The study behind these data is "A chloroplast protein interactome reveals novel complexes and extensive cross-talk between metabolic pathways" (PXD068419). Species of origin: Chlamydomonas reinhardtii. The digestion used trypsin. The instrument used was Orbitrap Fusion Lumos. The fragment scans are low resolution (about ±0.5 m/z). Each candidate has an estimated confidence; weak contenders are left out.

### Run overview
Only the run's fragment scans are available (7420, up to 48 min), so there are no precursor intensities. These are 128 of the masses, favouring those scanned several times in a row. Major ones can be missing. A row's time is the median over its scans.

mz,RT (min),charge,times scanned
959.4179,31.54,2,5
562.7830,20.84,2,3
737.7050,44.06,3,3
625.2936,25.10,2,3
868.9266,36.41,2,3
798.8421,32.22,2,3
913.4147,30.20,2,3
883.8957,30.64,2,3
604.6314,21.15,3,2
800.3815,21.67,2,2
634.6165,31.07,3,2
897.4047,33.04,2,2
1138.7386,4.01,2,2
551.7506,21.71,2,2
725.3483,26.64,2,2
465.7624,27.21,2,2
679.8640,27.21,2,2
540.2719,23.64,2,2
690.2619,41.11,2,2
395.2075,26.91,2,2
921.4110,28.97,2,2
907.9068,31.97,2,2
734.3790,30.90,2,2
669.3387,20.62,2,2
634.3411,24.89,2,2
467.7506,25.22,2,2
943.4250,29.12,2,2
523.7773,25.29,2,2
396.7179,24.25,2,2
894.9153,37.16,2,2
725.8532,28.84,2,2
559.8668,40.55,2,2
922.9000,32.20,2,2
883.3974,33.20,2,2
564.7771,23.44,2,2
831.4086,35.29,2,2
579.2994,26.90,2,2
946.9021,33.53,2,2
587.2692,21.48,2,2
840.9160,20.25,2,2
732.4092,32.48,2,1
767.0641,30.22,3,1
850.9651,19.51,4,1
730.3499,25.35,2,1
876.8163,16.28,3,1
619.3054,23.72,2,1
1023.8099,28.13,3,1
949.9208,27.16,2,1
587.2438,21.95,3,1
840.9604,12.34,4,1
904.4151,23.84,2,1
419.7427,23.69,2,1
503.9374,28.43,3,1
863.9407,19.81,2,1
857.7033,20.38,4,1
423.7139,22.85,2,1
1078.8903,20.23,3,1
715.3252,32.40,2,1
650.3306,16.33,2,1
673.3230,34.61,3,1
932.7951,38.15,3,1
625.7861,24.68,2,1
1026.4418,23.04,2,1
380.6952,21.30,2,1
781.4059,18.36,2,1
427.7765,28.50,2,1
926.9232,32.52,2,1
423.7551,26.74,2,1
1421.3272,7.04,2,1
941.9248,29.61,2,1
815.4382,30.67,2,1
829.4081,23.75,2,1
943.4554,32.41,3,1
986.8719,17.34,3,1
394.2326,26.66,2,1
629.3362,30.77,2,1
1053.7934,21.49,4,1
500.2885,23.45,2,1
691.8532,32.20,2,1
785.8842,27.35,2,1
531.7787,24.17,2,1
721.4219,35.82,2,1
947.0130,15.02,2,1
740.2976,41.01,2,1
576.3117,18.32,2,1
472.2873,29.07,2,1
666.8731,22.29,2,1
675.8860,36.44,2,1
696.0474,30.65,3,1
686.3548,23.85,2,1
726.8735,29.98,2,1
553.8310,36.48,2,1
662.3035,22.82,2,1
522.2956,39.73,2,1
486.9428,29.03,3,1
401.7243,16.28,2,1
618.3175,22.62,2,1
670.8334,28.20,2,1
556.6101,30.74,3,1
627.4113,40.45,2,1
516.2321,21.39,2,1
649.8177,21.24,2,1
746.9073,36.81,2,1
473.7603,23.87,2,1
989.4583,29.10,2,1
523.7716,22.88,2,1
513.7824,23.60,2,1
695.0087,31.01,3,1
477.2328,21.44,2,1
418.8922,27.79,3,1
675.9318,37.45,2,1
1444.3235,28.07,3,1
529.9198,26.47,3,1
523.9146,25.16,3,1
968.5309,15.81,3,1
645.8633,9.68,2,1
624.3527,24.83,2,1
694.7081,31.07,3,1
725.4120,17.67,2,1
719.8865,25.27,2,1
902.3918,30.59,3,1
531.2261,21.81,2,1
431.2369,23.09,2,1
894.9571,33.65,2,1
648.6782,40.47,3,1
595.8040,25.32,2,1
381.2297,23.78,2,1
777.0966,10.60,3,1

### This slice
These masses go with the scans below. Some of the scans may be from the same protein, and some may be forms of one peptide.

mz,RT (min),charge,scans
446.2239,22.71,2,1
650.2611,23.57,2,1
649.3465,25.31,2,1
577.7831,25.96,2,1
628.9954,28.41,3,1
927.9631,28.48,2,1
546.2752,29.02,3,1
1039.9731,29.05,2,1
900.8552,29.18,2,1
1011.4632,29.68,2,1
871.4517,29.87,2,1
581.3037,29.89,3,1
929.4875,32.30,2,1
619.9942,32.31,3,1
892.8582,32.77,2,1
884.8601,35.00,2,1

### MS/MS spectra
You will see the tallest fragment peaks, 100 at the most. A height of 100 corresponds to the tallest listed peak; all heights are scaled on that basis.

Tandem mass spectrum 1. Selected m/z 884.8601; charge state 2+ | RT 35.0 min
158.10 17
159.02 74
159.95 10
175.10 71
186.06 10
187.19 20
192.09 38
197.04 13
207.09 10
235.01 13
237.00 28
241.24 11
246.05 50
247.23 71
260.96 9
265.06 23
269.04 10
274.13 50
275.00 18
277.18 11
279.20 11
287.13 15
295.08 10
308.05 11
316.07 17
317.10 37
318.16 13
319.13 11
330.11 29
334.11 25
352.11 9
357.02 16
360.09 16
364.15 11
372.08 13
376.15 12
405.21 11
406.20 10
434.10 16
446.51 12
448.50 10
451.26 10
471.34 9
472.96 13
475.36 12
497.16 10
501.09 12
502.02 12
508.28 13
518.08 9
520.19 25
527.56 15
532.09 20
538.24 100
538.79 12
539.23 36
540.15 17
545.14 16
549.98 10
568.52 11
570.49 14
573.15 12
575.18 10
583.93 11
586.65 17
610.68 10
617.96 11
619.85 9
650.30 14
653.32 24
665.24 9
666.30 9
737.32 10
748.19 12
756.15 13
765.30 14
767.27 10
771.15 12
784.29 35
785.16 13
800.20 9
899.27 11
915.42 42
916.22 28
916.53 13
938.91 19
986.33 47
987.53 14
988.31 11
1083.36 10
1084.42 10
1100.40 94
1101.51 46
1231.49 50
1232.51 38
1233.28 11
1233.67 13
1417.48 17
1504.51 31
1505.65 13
Peak identities: y1-NH3 (158.10), imm(W) (159.02), y1 (175.10), b2 (265.06), y2-NH3 (287.13), b3-H2O (334.11), b3 (352.11), y3 (451.26), b4-H2O or y4-H2O (520.19), y4 or b4 (538.24), y5 (653.32), b6-H2O (765.30), y6-NH3 (767.27), y6 (784.29), y6 13C (785.16), y7 (915.42), y8 (986.33), y8 13C (987.53), y9-NH3 (1083.36), y9 (1100.40), y9 13C (1101.51), y10 (1231.49), y10 13C (1232.51), y11 (1417.48), y12 (1504.51), y12 13C (1505.65)
Match: YTSWMNAMMDSFER (very strong)

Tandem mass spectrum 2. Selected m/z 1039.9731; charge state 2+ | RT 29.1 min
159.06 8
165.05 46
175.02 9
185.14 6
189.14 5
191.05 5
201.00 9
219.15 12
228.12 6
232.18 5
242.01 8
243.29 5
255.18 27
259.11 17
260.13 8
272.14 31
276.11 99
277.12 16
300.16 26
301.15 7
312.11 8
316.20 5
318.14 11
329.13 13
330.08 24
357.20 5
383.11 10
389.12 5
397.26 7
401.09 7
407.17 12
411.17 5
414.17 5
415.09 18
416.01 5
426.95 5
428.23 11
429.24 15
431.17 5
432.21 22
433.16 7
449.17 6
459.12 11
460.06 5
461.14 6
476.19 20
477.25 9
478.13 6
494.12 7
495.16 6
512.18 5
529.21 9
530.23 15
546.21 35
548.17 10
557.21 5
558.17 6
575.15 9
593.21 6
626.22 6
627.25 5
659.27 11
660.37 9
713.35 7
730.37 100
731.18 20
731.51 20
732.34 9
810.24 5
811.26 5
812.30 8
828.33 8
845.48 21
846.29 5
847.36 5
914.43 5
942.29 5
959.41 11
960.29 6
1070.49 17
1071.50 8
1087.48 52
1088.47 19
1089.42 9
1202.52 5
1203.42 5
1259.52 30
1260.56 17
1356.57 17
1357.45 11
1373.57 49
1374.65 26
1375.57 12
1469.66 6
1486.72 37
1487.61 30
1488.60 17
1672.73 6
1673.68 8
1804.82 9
Peak identities: y1 (175.02), y2-NH3 (255.18), b2-NH3 (259.11), y2 (272.14), b2 (276.11), b3-H2O (389.12), b3 (407.17), y3-H2O (414.17), y3-NH3 (415.09), y3-NH3 13C (416.01), y3 (432.21), y3 13C (433.16), b4-H2O (476.19), b4 (494.12), y4-NH3 (529.21), y4 (546.21), b5-H2O (575.15), b5 (593.21), y5 (659.27), y6-NH3 (713.35), y6 (730.37), y6 13C (731.18), y7-NH3 (828.33), y7 (845.48), y7 13C (846.29), y8 (959.41), y8 13C (960.29), y9-NH3 (1070.49), y9-NH3 13C (1071.50), y9 (1087.48), y9 13C (1088.47), y10 (1202.52), y10 13C (1203.42), y11 (1259.52), y11 13C (1260.56), y12-NH3 (1356.57), y12-NH3 13C (1357.45), y12 (1373.57), y12 13C (1374.65), y13-NH3 (1469.66), y13 (1486.72), y13 13C (1487.61), y15 (1672.73)
Match: FQMSVINGDQNDAINC(cam)PR (very strong)

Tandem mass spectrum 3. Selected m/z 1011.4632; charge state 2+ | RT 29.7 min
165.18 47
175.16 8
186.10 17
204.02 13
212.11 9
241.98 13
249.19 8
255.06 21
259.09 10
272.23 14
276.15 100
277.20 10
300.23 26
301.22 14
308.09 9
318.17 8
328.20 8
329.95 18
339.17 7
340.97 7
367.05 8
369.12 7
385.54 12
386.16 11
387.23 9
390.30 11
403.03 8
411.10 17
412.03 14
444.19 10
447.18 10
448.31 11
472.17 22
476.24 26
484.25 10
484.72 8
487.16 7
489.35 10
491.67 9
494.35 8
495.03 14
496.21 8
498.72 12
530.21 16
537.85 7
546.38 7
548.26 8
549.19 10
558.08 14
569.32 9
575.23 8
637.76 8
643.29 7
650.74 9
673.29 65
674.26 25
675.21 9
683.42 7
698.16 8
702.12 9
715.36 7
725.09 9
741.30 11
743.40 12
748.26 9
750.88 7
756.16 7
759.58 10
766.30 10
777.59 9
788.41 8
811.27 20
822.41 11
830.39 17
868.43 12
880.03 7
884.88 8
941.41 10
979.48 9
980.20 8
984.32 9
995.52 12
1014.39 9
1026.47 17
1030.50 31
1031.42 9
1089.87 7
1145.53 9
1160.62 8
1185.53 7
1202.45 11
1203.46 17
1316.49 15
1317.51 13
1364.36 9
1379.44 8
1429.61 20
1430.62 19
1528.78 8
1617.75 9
Compared with scan 2, this peptide measures about 57.02 Da lighter. Recurring here: scan 2's b2, b4, y1 and y2. Shifted by that mass: that scan's y4 to 489.35, y6 to 673.29, y7 to 788.41, y9 to 1030.50, y10 to 1145.53.
Peak identities: y1 (175.16), b2-NH3 (259.09), y2 (272.23), b2 (276.15), y4-NH3 (472.17), b4-H2O (476.24), y4 (489.35), b4 (494.35), b5-H2O (575.23), y6 (673.29), y6 13C (674.26), y13 2+ (715.36), y7 (788.41), y9 (1030.50), y9 13C (1031.42), y10 (1145.53), y11-NH3 (1185.53), y11 (1202.45), y12 (1316.49), y12 13C (1317.51), y13 (1429.61), y13 13C (1430.62), y14 (1528.78)
Match: FQMSVINGDQNDAINCPR (very strong)

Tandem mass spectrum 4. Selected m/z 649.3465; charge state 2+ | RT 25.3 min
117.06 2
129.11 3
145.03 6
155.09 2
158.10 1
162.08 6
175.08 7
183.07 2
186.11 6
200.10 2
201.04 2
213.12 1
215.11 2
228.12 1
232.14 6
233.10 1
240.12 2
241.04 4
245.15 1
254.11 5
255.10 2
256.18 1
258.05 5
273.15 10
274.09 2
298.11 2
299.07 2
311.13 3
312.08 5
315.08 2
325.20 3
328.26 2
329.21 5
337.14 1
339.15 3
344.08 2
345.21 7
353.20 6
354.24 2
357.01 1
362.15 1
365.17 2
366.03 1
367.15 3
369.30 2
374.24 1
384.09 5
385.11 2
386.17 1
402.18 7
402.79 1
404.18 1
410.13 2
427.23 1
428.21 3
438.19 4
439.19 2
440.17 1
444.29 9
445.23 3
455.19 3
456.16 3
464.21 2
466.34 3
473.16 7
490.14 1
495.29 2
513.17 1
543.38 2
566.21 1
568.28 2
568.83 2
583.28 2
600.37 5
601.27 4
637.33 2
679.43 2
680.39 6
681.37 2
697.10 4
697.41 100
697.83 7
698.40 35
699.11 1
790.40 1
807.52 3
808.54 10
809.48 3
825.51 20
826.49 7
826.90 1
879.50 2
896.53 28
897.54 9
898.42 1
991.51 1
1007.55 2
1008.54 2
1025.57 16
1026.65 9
Peak identities: a2 (117.06), b2 (145.03), y1 (175.08), y2 (232.14), b3 (273.15), y3 (345.21), b4-H2O (384.09), b4 (402.18), y4 (444.29), b5-H2O (455.19), b5-NH3 (456.16), b5 (473.16), y5 (543.38), y6 (600.37), b6 (601.27), y7 (697.41), y8-H2O (807.52), y8-NH3 (808.54), y8-NH3 13C (809.48), y8 (825.51), y9-NH3 (879.50), y9 (896.53), y9 13C (897.54), y10-H2O (1007.55), y10 (1025.57), y10 13C (1026.65)
Match: SGQEAQPGVVLGR (very strong)

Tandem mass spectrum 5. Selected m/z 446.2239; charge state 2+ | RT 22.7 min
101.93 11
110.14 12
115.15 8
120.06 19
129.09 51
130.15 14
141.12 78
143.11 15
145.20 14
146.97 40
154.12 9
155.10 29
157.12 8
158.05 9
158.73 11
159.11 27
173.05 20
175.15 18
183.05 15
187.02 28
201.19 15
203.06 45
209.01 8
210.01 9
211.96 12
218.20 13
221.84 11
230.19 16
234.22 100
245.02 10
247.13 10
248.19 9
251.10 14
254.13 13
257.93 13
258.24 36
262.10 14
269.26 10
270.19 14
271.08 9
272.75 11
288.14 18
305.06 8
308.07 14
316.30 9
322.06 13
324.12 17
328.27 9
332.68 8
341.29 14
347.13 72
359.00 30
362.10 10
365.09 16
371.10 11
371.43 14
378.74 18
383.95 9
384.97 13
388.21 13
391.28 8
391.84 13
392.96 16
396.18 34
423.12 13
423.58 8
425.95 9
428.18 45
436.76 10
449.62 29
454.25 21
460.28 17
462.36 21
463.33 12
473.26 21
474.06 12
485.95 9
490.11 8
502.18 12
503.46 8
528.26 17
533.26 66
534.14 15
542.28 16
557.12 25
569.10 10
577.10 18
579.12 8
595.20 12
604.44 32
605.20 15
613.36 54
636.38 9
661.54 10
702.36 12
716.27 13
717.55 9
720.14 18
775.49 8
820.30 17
Peak identities: y1-H2O (129.09), y1 (146.97), a2 (159.11), b2 (187.02), y2 (234.22), b3 (288.14), y3 (347.13), b4 (359.00), y4 (462.36), y5 (533.26), y5 13C (534.14), y6 (604.44), y8 (820.30)
Match: ADTAADLSK (very strong)

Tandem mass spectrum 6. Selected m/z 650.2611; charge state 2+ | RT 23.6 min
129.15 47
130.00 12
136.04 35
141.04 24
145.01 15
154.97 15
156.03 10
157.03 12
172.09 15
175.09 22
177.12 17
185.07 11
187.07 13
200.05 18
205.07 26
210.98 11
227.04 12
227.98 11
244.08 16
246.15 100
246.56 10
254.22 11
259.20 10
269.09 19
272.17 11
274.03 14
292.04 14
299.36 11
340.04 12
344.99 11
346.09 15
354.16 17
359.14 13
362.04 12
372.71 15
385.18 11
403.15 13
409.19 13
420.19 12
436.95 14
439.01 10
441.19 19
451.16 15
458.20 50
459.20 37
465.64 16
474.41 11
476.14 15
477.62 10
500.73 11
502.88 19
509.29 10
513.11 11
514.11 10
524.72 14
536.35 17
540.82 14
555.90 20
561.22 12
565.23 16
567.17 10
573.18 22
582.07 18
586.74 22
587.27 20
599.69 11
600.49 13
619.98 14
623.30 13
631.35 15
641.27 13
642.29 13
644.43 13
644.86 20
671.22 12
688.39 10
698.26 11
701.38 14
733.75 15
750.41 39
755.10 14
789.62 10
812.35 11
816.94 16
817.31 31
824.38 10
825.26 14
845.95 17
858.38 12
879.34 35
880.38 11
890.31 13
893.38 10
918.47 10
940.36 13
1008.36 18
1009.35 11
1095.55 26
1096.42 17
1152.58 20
Peak identities: imm(Y) (136.04), y1 (175.09), a2 (177.12), b2-H2O (187.07), b2 (205.07), y2 (246.15), b3-H2O (274.03), b3 (292.04), b4-H2O (403.15), y4-NH3 (441.19), y4 (458.20), y5 (587.27), precursor-H2O 2+ (641.27), y6 (750.41), y7 (879.34), y7 13C (880.38), y8 (1008.36), y8 13C (1009.35), y9 (1095.55), y9 13C (1096.42), y10 (1152.58)
Match: M(ox)GSEEYEPDAR (very strong)

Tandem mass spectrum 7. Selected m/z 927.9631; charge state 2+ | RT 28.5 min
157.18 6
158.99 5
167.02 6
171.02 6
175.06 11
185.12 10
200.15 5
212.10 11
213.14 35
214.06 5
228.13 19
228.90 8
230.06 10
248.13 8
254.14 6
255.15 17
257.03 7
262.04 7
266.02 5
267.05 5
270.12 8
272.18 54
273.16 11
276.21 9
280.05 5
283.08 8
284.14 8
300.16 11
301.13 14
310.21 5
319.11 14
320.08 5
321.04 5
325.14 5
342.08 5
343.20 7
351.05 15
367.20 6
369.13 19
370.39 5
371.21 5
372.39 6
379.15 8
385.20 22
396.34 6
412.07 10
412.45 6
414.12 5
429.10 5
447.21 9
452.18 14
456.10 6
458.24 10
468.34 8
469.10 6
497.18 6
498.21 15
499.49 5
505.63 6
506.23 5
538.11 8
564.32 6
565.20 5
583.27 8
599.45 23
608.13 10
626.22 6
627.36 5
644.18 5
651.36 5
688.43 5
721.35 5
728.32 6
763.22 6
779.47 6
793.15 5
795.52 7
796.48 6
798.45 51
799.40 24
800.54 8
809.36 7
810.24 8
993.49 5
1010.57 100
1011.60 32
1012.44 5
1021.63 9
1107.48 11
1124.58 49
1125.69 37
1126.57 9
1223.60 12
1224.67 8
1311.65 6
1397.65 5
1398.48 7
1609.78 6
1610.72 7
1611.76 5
Peak identities: y1-H2O (157.18), y1 (175.06), b3-H2O (228.13), y2-H2O (254.14), y2-NH3 (255.15), y2 (272.18), b4-H2O (325.14), b4 (343.20), y3-H2O (367.20), y3 (385.20), b5 (458.24), y4 (498.21), y5 (599.45), y7 (798.45), y7 13C (799.40), y9-NH3 (993.49), y9 (1010.57), y9 13C (1011.60), y10-NH3 (1107.48), y10 (1124.58), y10 13C (1125.69), y11 (1223.60), y11 13C (1224.67), y13 (1397.65), y15 (1609.78), y15 13C (1610.72)
Match: GSTPDSSVNPDAQTLIPR (very strong)

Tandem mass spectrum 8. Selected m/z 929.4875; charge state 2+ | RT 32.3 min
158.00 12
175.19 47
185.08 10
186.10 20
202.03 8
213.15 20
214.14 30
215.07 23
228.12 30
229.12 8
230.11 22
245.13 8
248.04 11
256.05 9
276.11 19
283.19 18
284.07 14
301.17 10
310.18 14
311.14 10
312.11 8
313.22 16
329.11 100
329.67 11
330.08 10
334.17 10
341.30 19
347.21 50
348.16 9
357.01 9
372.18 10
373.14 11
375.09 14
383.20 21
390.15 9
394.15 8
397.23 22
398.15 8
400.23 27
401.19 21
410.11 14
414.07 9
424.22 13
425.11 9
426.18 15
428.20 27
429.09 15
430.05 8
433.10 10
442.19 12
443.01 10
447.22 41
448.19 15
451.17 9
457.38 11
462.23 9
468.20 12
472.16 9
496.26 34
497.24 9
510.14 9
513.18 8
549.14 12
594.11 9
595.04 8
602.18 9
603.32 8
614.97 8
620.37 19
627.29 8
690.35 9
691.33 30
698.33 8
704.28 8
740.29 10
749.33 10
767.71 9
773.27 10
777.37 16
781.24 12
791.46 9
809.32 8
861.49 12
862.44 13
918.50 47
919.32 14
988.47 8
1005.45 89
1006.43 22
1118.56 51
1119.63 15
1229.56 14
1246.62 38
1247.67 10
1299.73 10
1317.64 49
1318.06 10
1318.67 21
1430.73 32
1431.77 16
Peak identities: y1 (175.19), b2 (215.07), y2 (276.11), a3 (301.17), b3 (329.11), y3 (347.21), a4 (400.23), b4-H2O (410.11), b4 (428.20), y4 (462.23), a5 (513.18), y5 (549.14), y6 (620.37), y7 (691.33), b7 (740.29), y9 (861.49), y10 (918.50), y10 13C (919.32), y11-NH3 (988.47), y11 (1005.45), y11 13C (1006.43), y12 (1118.56), y12 13C (1119.63), y13-NH3 (1229.56), y13 (1246.62), y13 13C (1247.67), y14 (1317.64), y15 (1430.73), y15 13C (1431.77)
Match: VDNVLAQLSGGIAASDATR (very strong)

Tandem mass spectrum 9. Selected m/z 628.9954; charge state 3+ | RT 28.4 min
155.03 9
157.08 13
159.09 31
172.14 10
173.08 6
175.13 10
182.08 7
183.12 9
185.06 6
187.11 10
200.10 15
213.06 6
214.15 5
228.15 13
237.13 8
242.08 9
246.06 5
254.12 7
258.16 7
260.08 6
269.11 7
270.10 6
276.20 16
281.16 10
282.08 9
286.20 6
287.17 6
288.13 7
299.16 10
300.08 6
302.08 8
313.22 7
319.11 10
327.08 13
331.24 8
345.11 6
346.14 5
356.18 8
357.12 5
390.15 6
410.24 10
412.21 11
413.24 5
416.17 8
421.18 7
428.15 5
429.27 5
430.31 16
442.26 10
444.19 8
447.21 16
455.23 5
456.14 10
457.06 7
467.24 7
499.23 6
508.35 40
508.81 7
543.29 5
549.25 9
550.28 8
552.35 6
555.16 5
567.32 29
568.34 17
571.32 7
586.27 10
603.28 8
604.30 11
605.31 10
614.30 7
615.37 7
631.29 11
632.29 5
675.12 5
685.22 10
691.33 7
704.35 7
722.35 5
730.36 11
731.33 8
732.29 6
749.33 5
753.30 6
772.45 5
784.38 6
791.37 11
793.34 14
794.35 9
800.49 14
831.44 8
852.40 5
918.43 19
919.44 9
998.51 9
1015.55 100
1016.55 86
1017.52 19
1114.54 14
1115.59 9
Peak identities: y1-H2O (157.08), imm(W) (159.09), a2 (172.14), y1 (175.13), b2-H2O (182.08), b2-NH3 (183.12), b2 (200.10), b3-H2O (281.16), b3 (299.16), y3-H2O (313.22), y3 (331.24), b4-NH3 (410.24), y4-H2O (412.21), y4 (430.31), b5-NH3 (467.24), y9 2+ (508.35), y5 (567.32), y6 (730.36), b7-H2O (753.30), y7 (831.44), b8-H2O (852.40), y8 (918.43), y8 13C (919.44), y9-NH3 (998.51), y9 (1015.55), y10 (1114.54), y10 13C (1115.59)
Match: QAVQGTWVPSTYHVVGR (very strong)

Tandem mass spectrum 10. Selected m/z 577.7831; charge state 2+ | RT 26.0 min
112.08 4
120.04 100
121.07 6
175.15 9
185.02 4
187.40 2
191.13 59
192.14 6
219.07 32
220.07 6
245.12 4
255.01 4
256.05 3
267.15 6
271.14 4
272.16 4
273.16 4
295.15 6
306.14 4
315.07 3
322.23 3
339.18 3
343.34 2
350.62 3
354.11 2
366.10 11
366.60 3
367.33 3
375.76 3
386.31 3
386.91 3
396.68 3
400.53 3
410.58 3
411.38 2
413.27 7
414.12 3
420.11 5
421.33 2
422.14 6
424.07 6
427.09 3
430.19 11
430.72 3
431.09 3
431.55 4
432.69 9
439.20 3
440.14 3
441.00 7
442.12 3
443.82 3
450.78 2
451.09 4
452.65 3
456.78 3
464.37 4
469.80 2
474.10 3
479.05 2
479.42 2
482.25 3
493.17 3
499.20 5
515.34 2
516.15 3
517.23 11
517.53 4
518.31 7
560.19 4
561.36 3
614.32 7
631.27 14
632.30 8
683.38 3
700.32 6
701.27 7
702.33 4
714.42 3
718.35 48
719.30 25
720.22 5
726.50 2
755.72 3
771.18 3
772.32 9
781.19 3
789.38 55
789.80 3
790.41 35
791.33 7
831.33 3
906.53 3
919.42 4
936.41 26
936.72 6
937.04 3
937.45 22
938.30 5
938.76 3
Peak identities: imm(F) (120.04), y1 (175.15), a2 (191.13), b2 (219.07), y2-NH3 (245.12), b3 (366.10), y4 (430.19), y5-H2O (499.20), y5 (517.23), y6 (631.27), y7-H2O (700.32), y7-NH3 (701.27), y7-NH3 13C (702.33), y7 (718.35), y7 13C (719.30), y8-NH3 (772.32), y8 (789.38), y9-NH3 (919.42), y9 (936.41)
Match: AFFASNSPASR (very strong)

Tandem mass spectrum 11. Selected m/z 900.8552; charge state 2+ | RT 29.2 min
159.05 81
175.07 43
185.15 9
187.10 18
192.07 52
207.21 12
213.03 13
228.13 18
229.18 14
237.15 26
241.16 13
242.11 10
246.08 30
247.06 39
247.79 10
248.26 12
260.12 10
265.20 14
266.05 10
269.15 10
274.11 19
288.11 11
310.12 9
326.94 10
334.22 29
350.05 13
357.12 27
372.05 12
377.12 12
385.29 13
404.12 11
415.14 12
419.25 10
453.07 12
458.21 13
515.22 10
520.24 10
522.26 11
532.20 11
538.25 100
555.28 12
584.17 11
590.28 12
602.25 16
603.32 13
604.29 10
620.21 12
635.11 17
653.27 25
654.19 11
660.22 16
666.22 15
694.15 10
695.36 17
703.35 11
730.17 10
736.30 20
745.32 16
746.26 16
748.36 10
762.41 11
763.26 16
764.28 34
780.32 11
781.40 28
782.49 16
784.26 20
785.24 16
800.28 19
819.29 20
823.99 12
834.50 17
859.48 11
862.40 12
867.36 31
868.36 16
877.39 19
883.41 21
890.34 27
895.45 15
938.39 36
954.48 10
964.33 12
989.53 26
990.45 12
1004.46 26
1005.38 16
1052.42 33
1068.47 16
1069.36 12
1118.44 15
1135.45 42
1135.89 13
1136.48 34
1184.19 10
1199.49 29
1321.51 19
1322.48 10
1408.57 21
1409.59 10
Against scan 1, the neutral mass is about 31.99 Da heavier. Shared peaks include scan 1's b2, y1, y5 and y6.
Peak identities: imm(W) (159.05), y1 (175.07), a2 (237.15), b2-H2O (247.06), b2 (265.20), b3-H2O (334.22), b4-H2O or y4-H2O (520.24), y4 or b4 (538.25), y5 (653.27), y5 13C (654.19), b6-H2O (781.40), b6-H2O 13C (782.49), y6 (784.26)
Match: YTSWM(ox)NAM(ox)MDSFER (moderate); or YTSWM(ox)NAMM(ox)DSFER (very weak); or YTSWMNAM(ox)M(ox)DSFER (very weak)
Same sequence; the site is what is uncertain.

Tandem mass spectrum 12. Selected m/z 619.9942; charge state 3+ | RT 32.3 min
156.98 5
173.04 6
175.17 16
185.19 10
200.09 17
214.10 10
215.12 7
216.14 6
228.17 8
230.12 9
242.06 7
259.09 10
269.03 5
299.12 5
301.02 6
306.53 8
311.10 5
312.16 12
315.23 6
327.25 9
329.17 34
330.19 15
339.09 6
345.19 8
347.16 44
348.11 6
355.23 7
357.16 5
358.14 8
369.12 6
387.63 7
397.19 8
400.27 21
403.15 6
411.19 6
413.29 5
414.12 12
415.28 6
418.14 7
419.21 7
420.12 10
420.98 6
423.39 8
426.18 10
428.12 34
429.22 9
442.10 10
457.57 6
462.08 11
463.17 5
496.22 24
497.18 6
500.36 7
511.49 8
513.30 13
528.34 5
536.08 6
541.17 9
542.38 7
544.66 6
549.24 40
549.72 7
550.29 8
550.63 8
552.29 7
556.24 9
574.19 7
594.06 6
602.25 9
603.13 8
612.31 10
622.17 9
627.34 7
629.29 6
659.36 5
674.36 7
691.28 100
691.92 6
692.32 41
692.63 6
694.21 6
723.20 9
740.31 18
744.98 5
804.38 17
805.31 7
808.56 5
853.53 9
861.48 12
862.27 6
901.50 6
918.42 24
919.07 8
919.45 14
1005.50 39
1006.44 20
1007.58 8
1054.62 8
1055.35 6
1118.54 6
The same neutral mass as scan 8, at another charge and at about the same time. Shared peaks include that scan's y1, y3, y5, y7, y9, y10, y11 and y12.
Peak identities: y1 (175.17), y2-NH3 (259.09), b3-NH3 (312.16), b3 (329.17), y3 (347.16), b4-NH3 (411.19), b4 (428.12), b4 13C (429.22), a5 (513.30), b5 (541.17), y5 (549.24), y6-H2O (602.25), b6 (612.31), y14 2+ (659.36), y7 (691.28), b7 (740.31), y8 (804.38), y8 13C (805.31), b8 (853.53), y9 (861.48), y10 (918.42), y11 (1005.50), y11 13C (1006.44), b11 (1054.62), y12 (1118.54)
Match: VDNVLAQLSGGIAASDATR (very strong)

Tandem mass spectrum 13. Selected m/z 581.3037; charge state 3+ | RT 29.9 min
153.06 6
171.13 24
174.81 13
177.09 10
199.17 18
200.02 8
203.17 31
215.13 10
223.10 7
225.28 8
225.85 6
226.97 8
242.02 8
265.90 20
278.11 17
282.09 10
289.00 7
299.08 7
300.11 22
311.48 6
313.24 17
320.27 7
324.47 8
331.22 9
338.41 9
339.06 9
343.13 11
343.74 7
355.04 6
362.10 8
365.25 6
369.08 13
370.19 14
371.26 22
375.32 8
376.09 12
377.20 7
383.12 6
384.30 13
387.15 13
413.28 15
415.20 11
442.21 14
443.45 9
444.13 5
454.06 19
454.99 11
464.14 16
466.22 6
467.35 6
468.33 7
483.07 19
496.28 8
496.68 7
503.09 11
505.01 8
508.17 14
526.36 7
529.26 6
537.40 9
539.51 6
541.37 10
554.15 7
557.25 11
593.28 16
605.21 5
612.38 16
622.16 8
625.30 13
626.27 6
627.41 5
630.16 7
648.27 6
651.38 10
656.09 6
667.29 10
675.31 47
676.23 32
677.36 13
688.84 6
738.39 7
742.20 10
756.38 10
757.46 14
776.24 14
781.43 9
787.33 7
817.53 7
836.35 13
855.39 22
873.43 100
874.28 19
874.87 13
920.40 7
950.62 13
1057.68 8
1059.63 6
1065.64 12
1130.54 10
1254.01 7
Peak identities: y3 2+ (153.06), b2 (203.17), y7 2+ (338.41), b4-H2O (369.08), y4 (376.09), b4 (387.15), b5 (444.13), b6 (557.25), y12 2+ (593.28), b7-H2O (667.29), y7 (675.31), b8-H2O (738.39), b8 (756.38), y8 (776.24), y9 (873.43), y9 13C (874.28), y11 (1057.68)
Match: SDALGLQAIPTPSDAASK (very strong)

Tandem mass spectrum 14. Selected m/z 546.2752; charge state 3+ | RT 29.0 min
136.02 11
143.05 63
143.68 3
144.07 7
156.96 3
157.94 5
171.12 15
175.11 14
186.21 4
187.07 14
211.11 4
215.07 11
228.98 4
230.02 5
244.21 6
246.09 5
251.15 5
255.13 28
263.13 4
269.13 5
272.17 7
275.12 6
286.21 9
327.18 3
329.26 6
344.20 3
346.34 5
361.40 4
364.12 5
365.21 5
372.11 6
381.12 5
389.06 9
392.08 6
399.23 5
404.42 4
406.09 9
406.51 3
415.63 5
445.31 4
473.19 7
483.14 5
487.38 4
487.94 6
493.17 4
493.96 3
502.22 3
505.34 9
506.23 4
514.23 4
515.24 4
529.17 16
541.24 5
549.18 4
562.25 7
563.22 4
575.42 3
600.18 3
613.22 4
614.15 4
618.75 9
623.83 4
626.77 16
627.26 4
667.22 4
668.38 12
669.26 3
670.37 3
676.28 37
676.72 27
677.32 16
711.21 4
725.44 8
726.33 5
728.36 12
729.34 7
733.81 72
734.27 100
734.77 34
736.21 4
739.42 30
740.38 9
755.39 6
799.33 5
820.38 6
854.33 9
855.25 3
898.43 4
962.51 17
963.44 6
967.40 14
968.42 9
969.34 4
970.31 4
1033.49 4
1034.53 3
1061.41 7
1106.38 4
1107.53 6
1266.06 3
Peak identities: imm(Y) (136.02), a2 (143.05), b2 (171.12), y1 (175.11), y2 (246.09), b3 (286.21), y3-NH3 (389.06), y3 (406.09), y4 (505.34), y4 13C (506.23), b5 (514.23), y9 2+ (562.25), y10 2+ (626.77), y5 (668.38), y5 13C (669.26), y11 2+ (676.28), y12 2+ (734.27), y6 (739.42), y6 13C (740.38), y7 (854.33), y7 13C (855.25), b8 (898.43), y8 (967.40), y8 13C (968.42)
Match: AVDVERLDAYVC(cam)AR (very strong)

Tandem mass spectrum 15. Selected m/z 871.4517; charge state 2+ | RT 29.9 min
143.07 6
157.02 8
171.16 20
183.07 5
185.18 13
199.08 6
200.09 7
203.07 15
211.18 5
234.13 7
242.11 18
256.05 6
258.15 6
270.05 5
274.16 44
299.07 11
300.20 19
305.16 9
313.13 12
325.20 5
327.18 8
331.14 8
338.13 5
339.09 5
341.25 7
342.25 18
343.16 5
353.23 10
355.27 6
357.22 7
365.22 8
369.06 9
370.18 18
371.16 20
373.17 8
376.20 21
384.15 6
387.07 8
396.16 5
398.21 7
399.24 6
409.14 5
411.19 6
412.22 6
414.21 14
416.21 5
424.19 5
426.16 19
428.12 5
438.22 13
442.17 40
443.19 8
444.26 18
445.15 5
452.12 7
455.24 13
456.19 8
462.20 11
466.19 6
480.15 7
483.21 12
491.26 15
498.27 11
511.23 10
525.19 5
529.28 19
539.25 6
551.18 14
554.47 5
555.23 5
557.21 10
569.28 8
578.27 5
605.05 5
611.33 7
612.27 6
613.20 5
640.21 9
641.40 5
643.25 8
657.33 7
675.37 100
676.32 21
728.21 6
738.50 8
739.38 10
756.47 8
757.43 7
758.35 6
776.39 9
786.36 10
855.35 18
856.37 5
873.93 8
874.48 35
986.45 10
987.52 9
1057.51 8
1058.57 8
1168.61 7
Same neutral mass as scan 13, at another charge and at about the same time. The peaks in common include scan 13's b4, b5, b6, b8, y4, y7, y8 and y11.
Peak identities: b2 (203.07), y2 (234.13), b3-H2O (256.05), b3 (274.16), y3 (305.16), y4 (376.20), b4 (387.07), a5 (416.21), b5-H2O (426.16), b5 (444.26), b5 13C (445.15), y5 (491.26), a6 or y11 2+ (529.28), b6-H2O (539.25), b6 (557.21), y6 (578.27), y7 (675.37), y7 13C (676.32), b8-H2O (738.50), b8-NH3 (739.38), b8 (756.47), y8 (776.39), y10 (986.45), y11 (1057.51), y12-NH3 (1168.61)
Match: SDALGLQAIPTPSDAASK (very strong)

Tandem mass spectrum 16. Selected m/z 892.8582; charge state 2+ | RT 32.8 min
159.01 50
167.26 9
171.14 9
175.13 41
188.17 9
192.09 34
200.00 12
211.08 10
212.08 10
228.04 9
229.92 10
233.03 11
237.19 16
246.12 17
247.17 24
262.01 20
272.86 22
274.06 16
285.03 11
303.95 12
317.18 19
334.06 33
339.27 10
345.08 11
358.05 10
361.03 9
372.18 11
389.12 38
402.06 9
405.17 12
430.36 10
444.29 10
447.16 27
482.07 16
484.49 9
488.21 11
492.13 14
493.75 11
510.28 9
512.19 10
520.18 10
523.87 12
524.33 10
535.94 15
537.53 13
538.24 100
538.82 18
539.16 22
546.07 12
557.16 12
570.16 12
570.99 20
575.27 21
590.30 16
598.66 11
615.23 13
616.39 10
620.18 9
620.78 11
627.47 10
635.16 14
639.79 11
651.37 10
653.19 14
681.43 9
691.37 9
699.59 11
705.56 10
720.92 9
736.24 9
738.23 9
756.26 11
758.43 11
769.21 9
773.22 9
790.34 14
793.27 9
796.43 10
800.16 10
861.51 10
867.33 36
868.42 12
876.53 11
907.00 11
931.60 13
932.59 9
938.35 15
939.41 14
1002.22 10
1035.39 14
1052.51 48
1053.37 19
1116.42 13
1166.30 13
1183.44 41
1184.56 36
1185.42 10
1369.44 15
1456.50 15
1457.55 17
Compared with scan 1, the neutral mass is about 16.00 Da heavier. The peaks in common include that scan's y1 and y5. Shifted by that mass: scan 1's y6 to 800.16, y8 to 1002.22, y9 to 1116.42.
Peak identities: imm(W) (159.01), y1 (175.13), a2 (237.19), b2-H2O (247.17), b3-H2O (334.06), a4 (510.28), b4-H2O or y4-H2O (520.18), y4 or b4 (538.24), b5-H2O (651.37), y5 (653.19), y6 (800.16), y8 (1002.22), y9 (1116.42)
Match: YTSWMNAMM(ox)DSFER (moderate); or YTSWMNAM(ox)MDSFER (very weak)
Same sequence; the site is what is uncertain.

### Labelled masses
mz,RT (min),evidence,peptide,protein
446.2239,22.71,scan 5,ADTAADLSK,Alkaline phosphatase (A0A2K3DTA4)
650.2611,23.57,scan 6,M(ox)GSEEYEPDAR,Alkaline phosphatase (A0A2K3DTA4)
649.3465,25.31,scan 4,SGQEAQPGVVLGR,Alkaline phosphatase (A0A2K3DTA4)
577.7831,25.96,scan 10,AFFASNSPASR,Alkaline phosphatase (A0A2K3DTA4)
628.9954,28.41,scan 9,QAVQGTWVPSTYHVVGR,Alkaline phosphatase (A0A2K3DTA4)
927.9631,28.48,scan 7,GSTPDSSVNPDAQTLIPR,Alkaline phosphatase (A0A2K3DTA4)
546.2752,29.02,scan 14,AVDVERLDAYVC(cam)AR,Alkaline phosphatase (A0A2K3DTA4)
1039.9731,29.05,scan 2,FQMSVINGDQNDAINC(cam)PR,Pherophorin domain-containing protein (A0A2K3DMI5)
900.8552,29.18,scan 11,YTSWM(ox)NAM(ox)MDSFER (site uncertain),Pherophorin domain-containing protein (A0A2K3DMI5)
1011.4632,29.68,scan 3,FQMSVINGDQNDAINCPR,Pherophorin domain-containing protein (A0A2K3DMI5)
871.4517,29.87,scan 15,SDALGLQAIPTPSDAASK,Alkaline phosphatase (A0A2K3DTA4)
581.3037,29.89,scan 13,SDALGLQAIPTPSDAASK,Alkaline phosphatase (A0A2K3DTA4)
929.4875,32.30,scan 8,VDNVLAQLSGGIAASDATR,Alkaline phosphatase (A0A2K3DTA4)
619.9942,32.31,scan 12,VDNVLAQLSGGIAASDATR,Alkaline phosphatase (A0A2K3DTA4)
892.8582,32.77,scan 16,YTSWMNAMM(ox)DSFER (site uncertain),Pherophorin domain-containing protein (A0A2K3DMI5)
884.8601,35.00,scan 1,YTSWMNAMMDSFER,Pherophorin domain-containing protein (A0A2K3DMI5)

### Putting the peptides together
- Scans 1, 2, 3, 11 and 16: 2 peptides of Pherophorin domain-containing protein (CHLRE_06g258800v5, A0A2K3DMI5). These scans cover residues 856-887 of its 1259 residues.
- Scans 4, 5, 6, 7, 8, 9, 10, 12, 13, 14 and 15: 9 peptides of Alkaline phosphatase (CHLRE_04g216700v5, A0A2K3DTA4). These scans cover residues 103-120, 196-206, 296-304, 601-618, 626-655, 763-773 and 1264-1296 of its 1491 residues.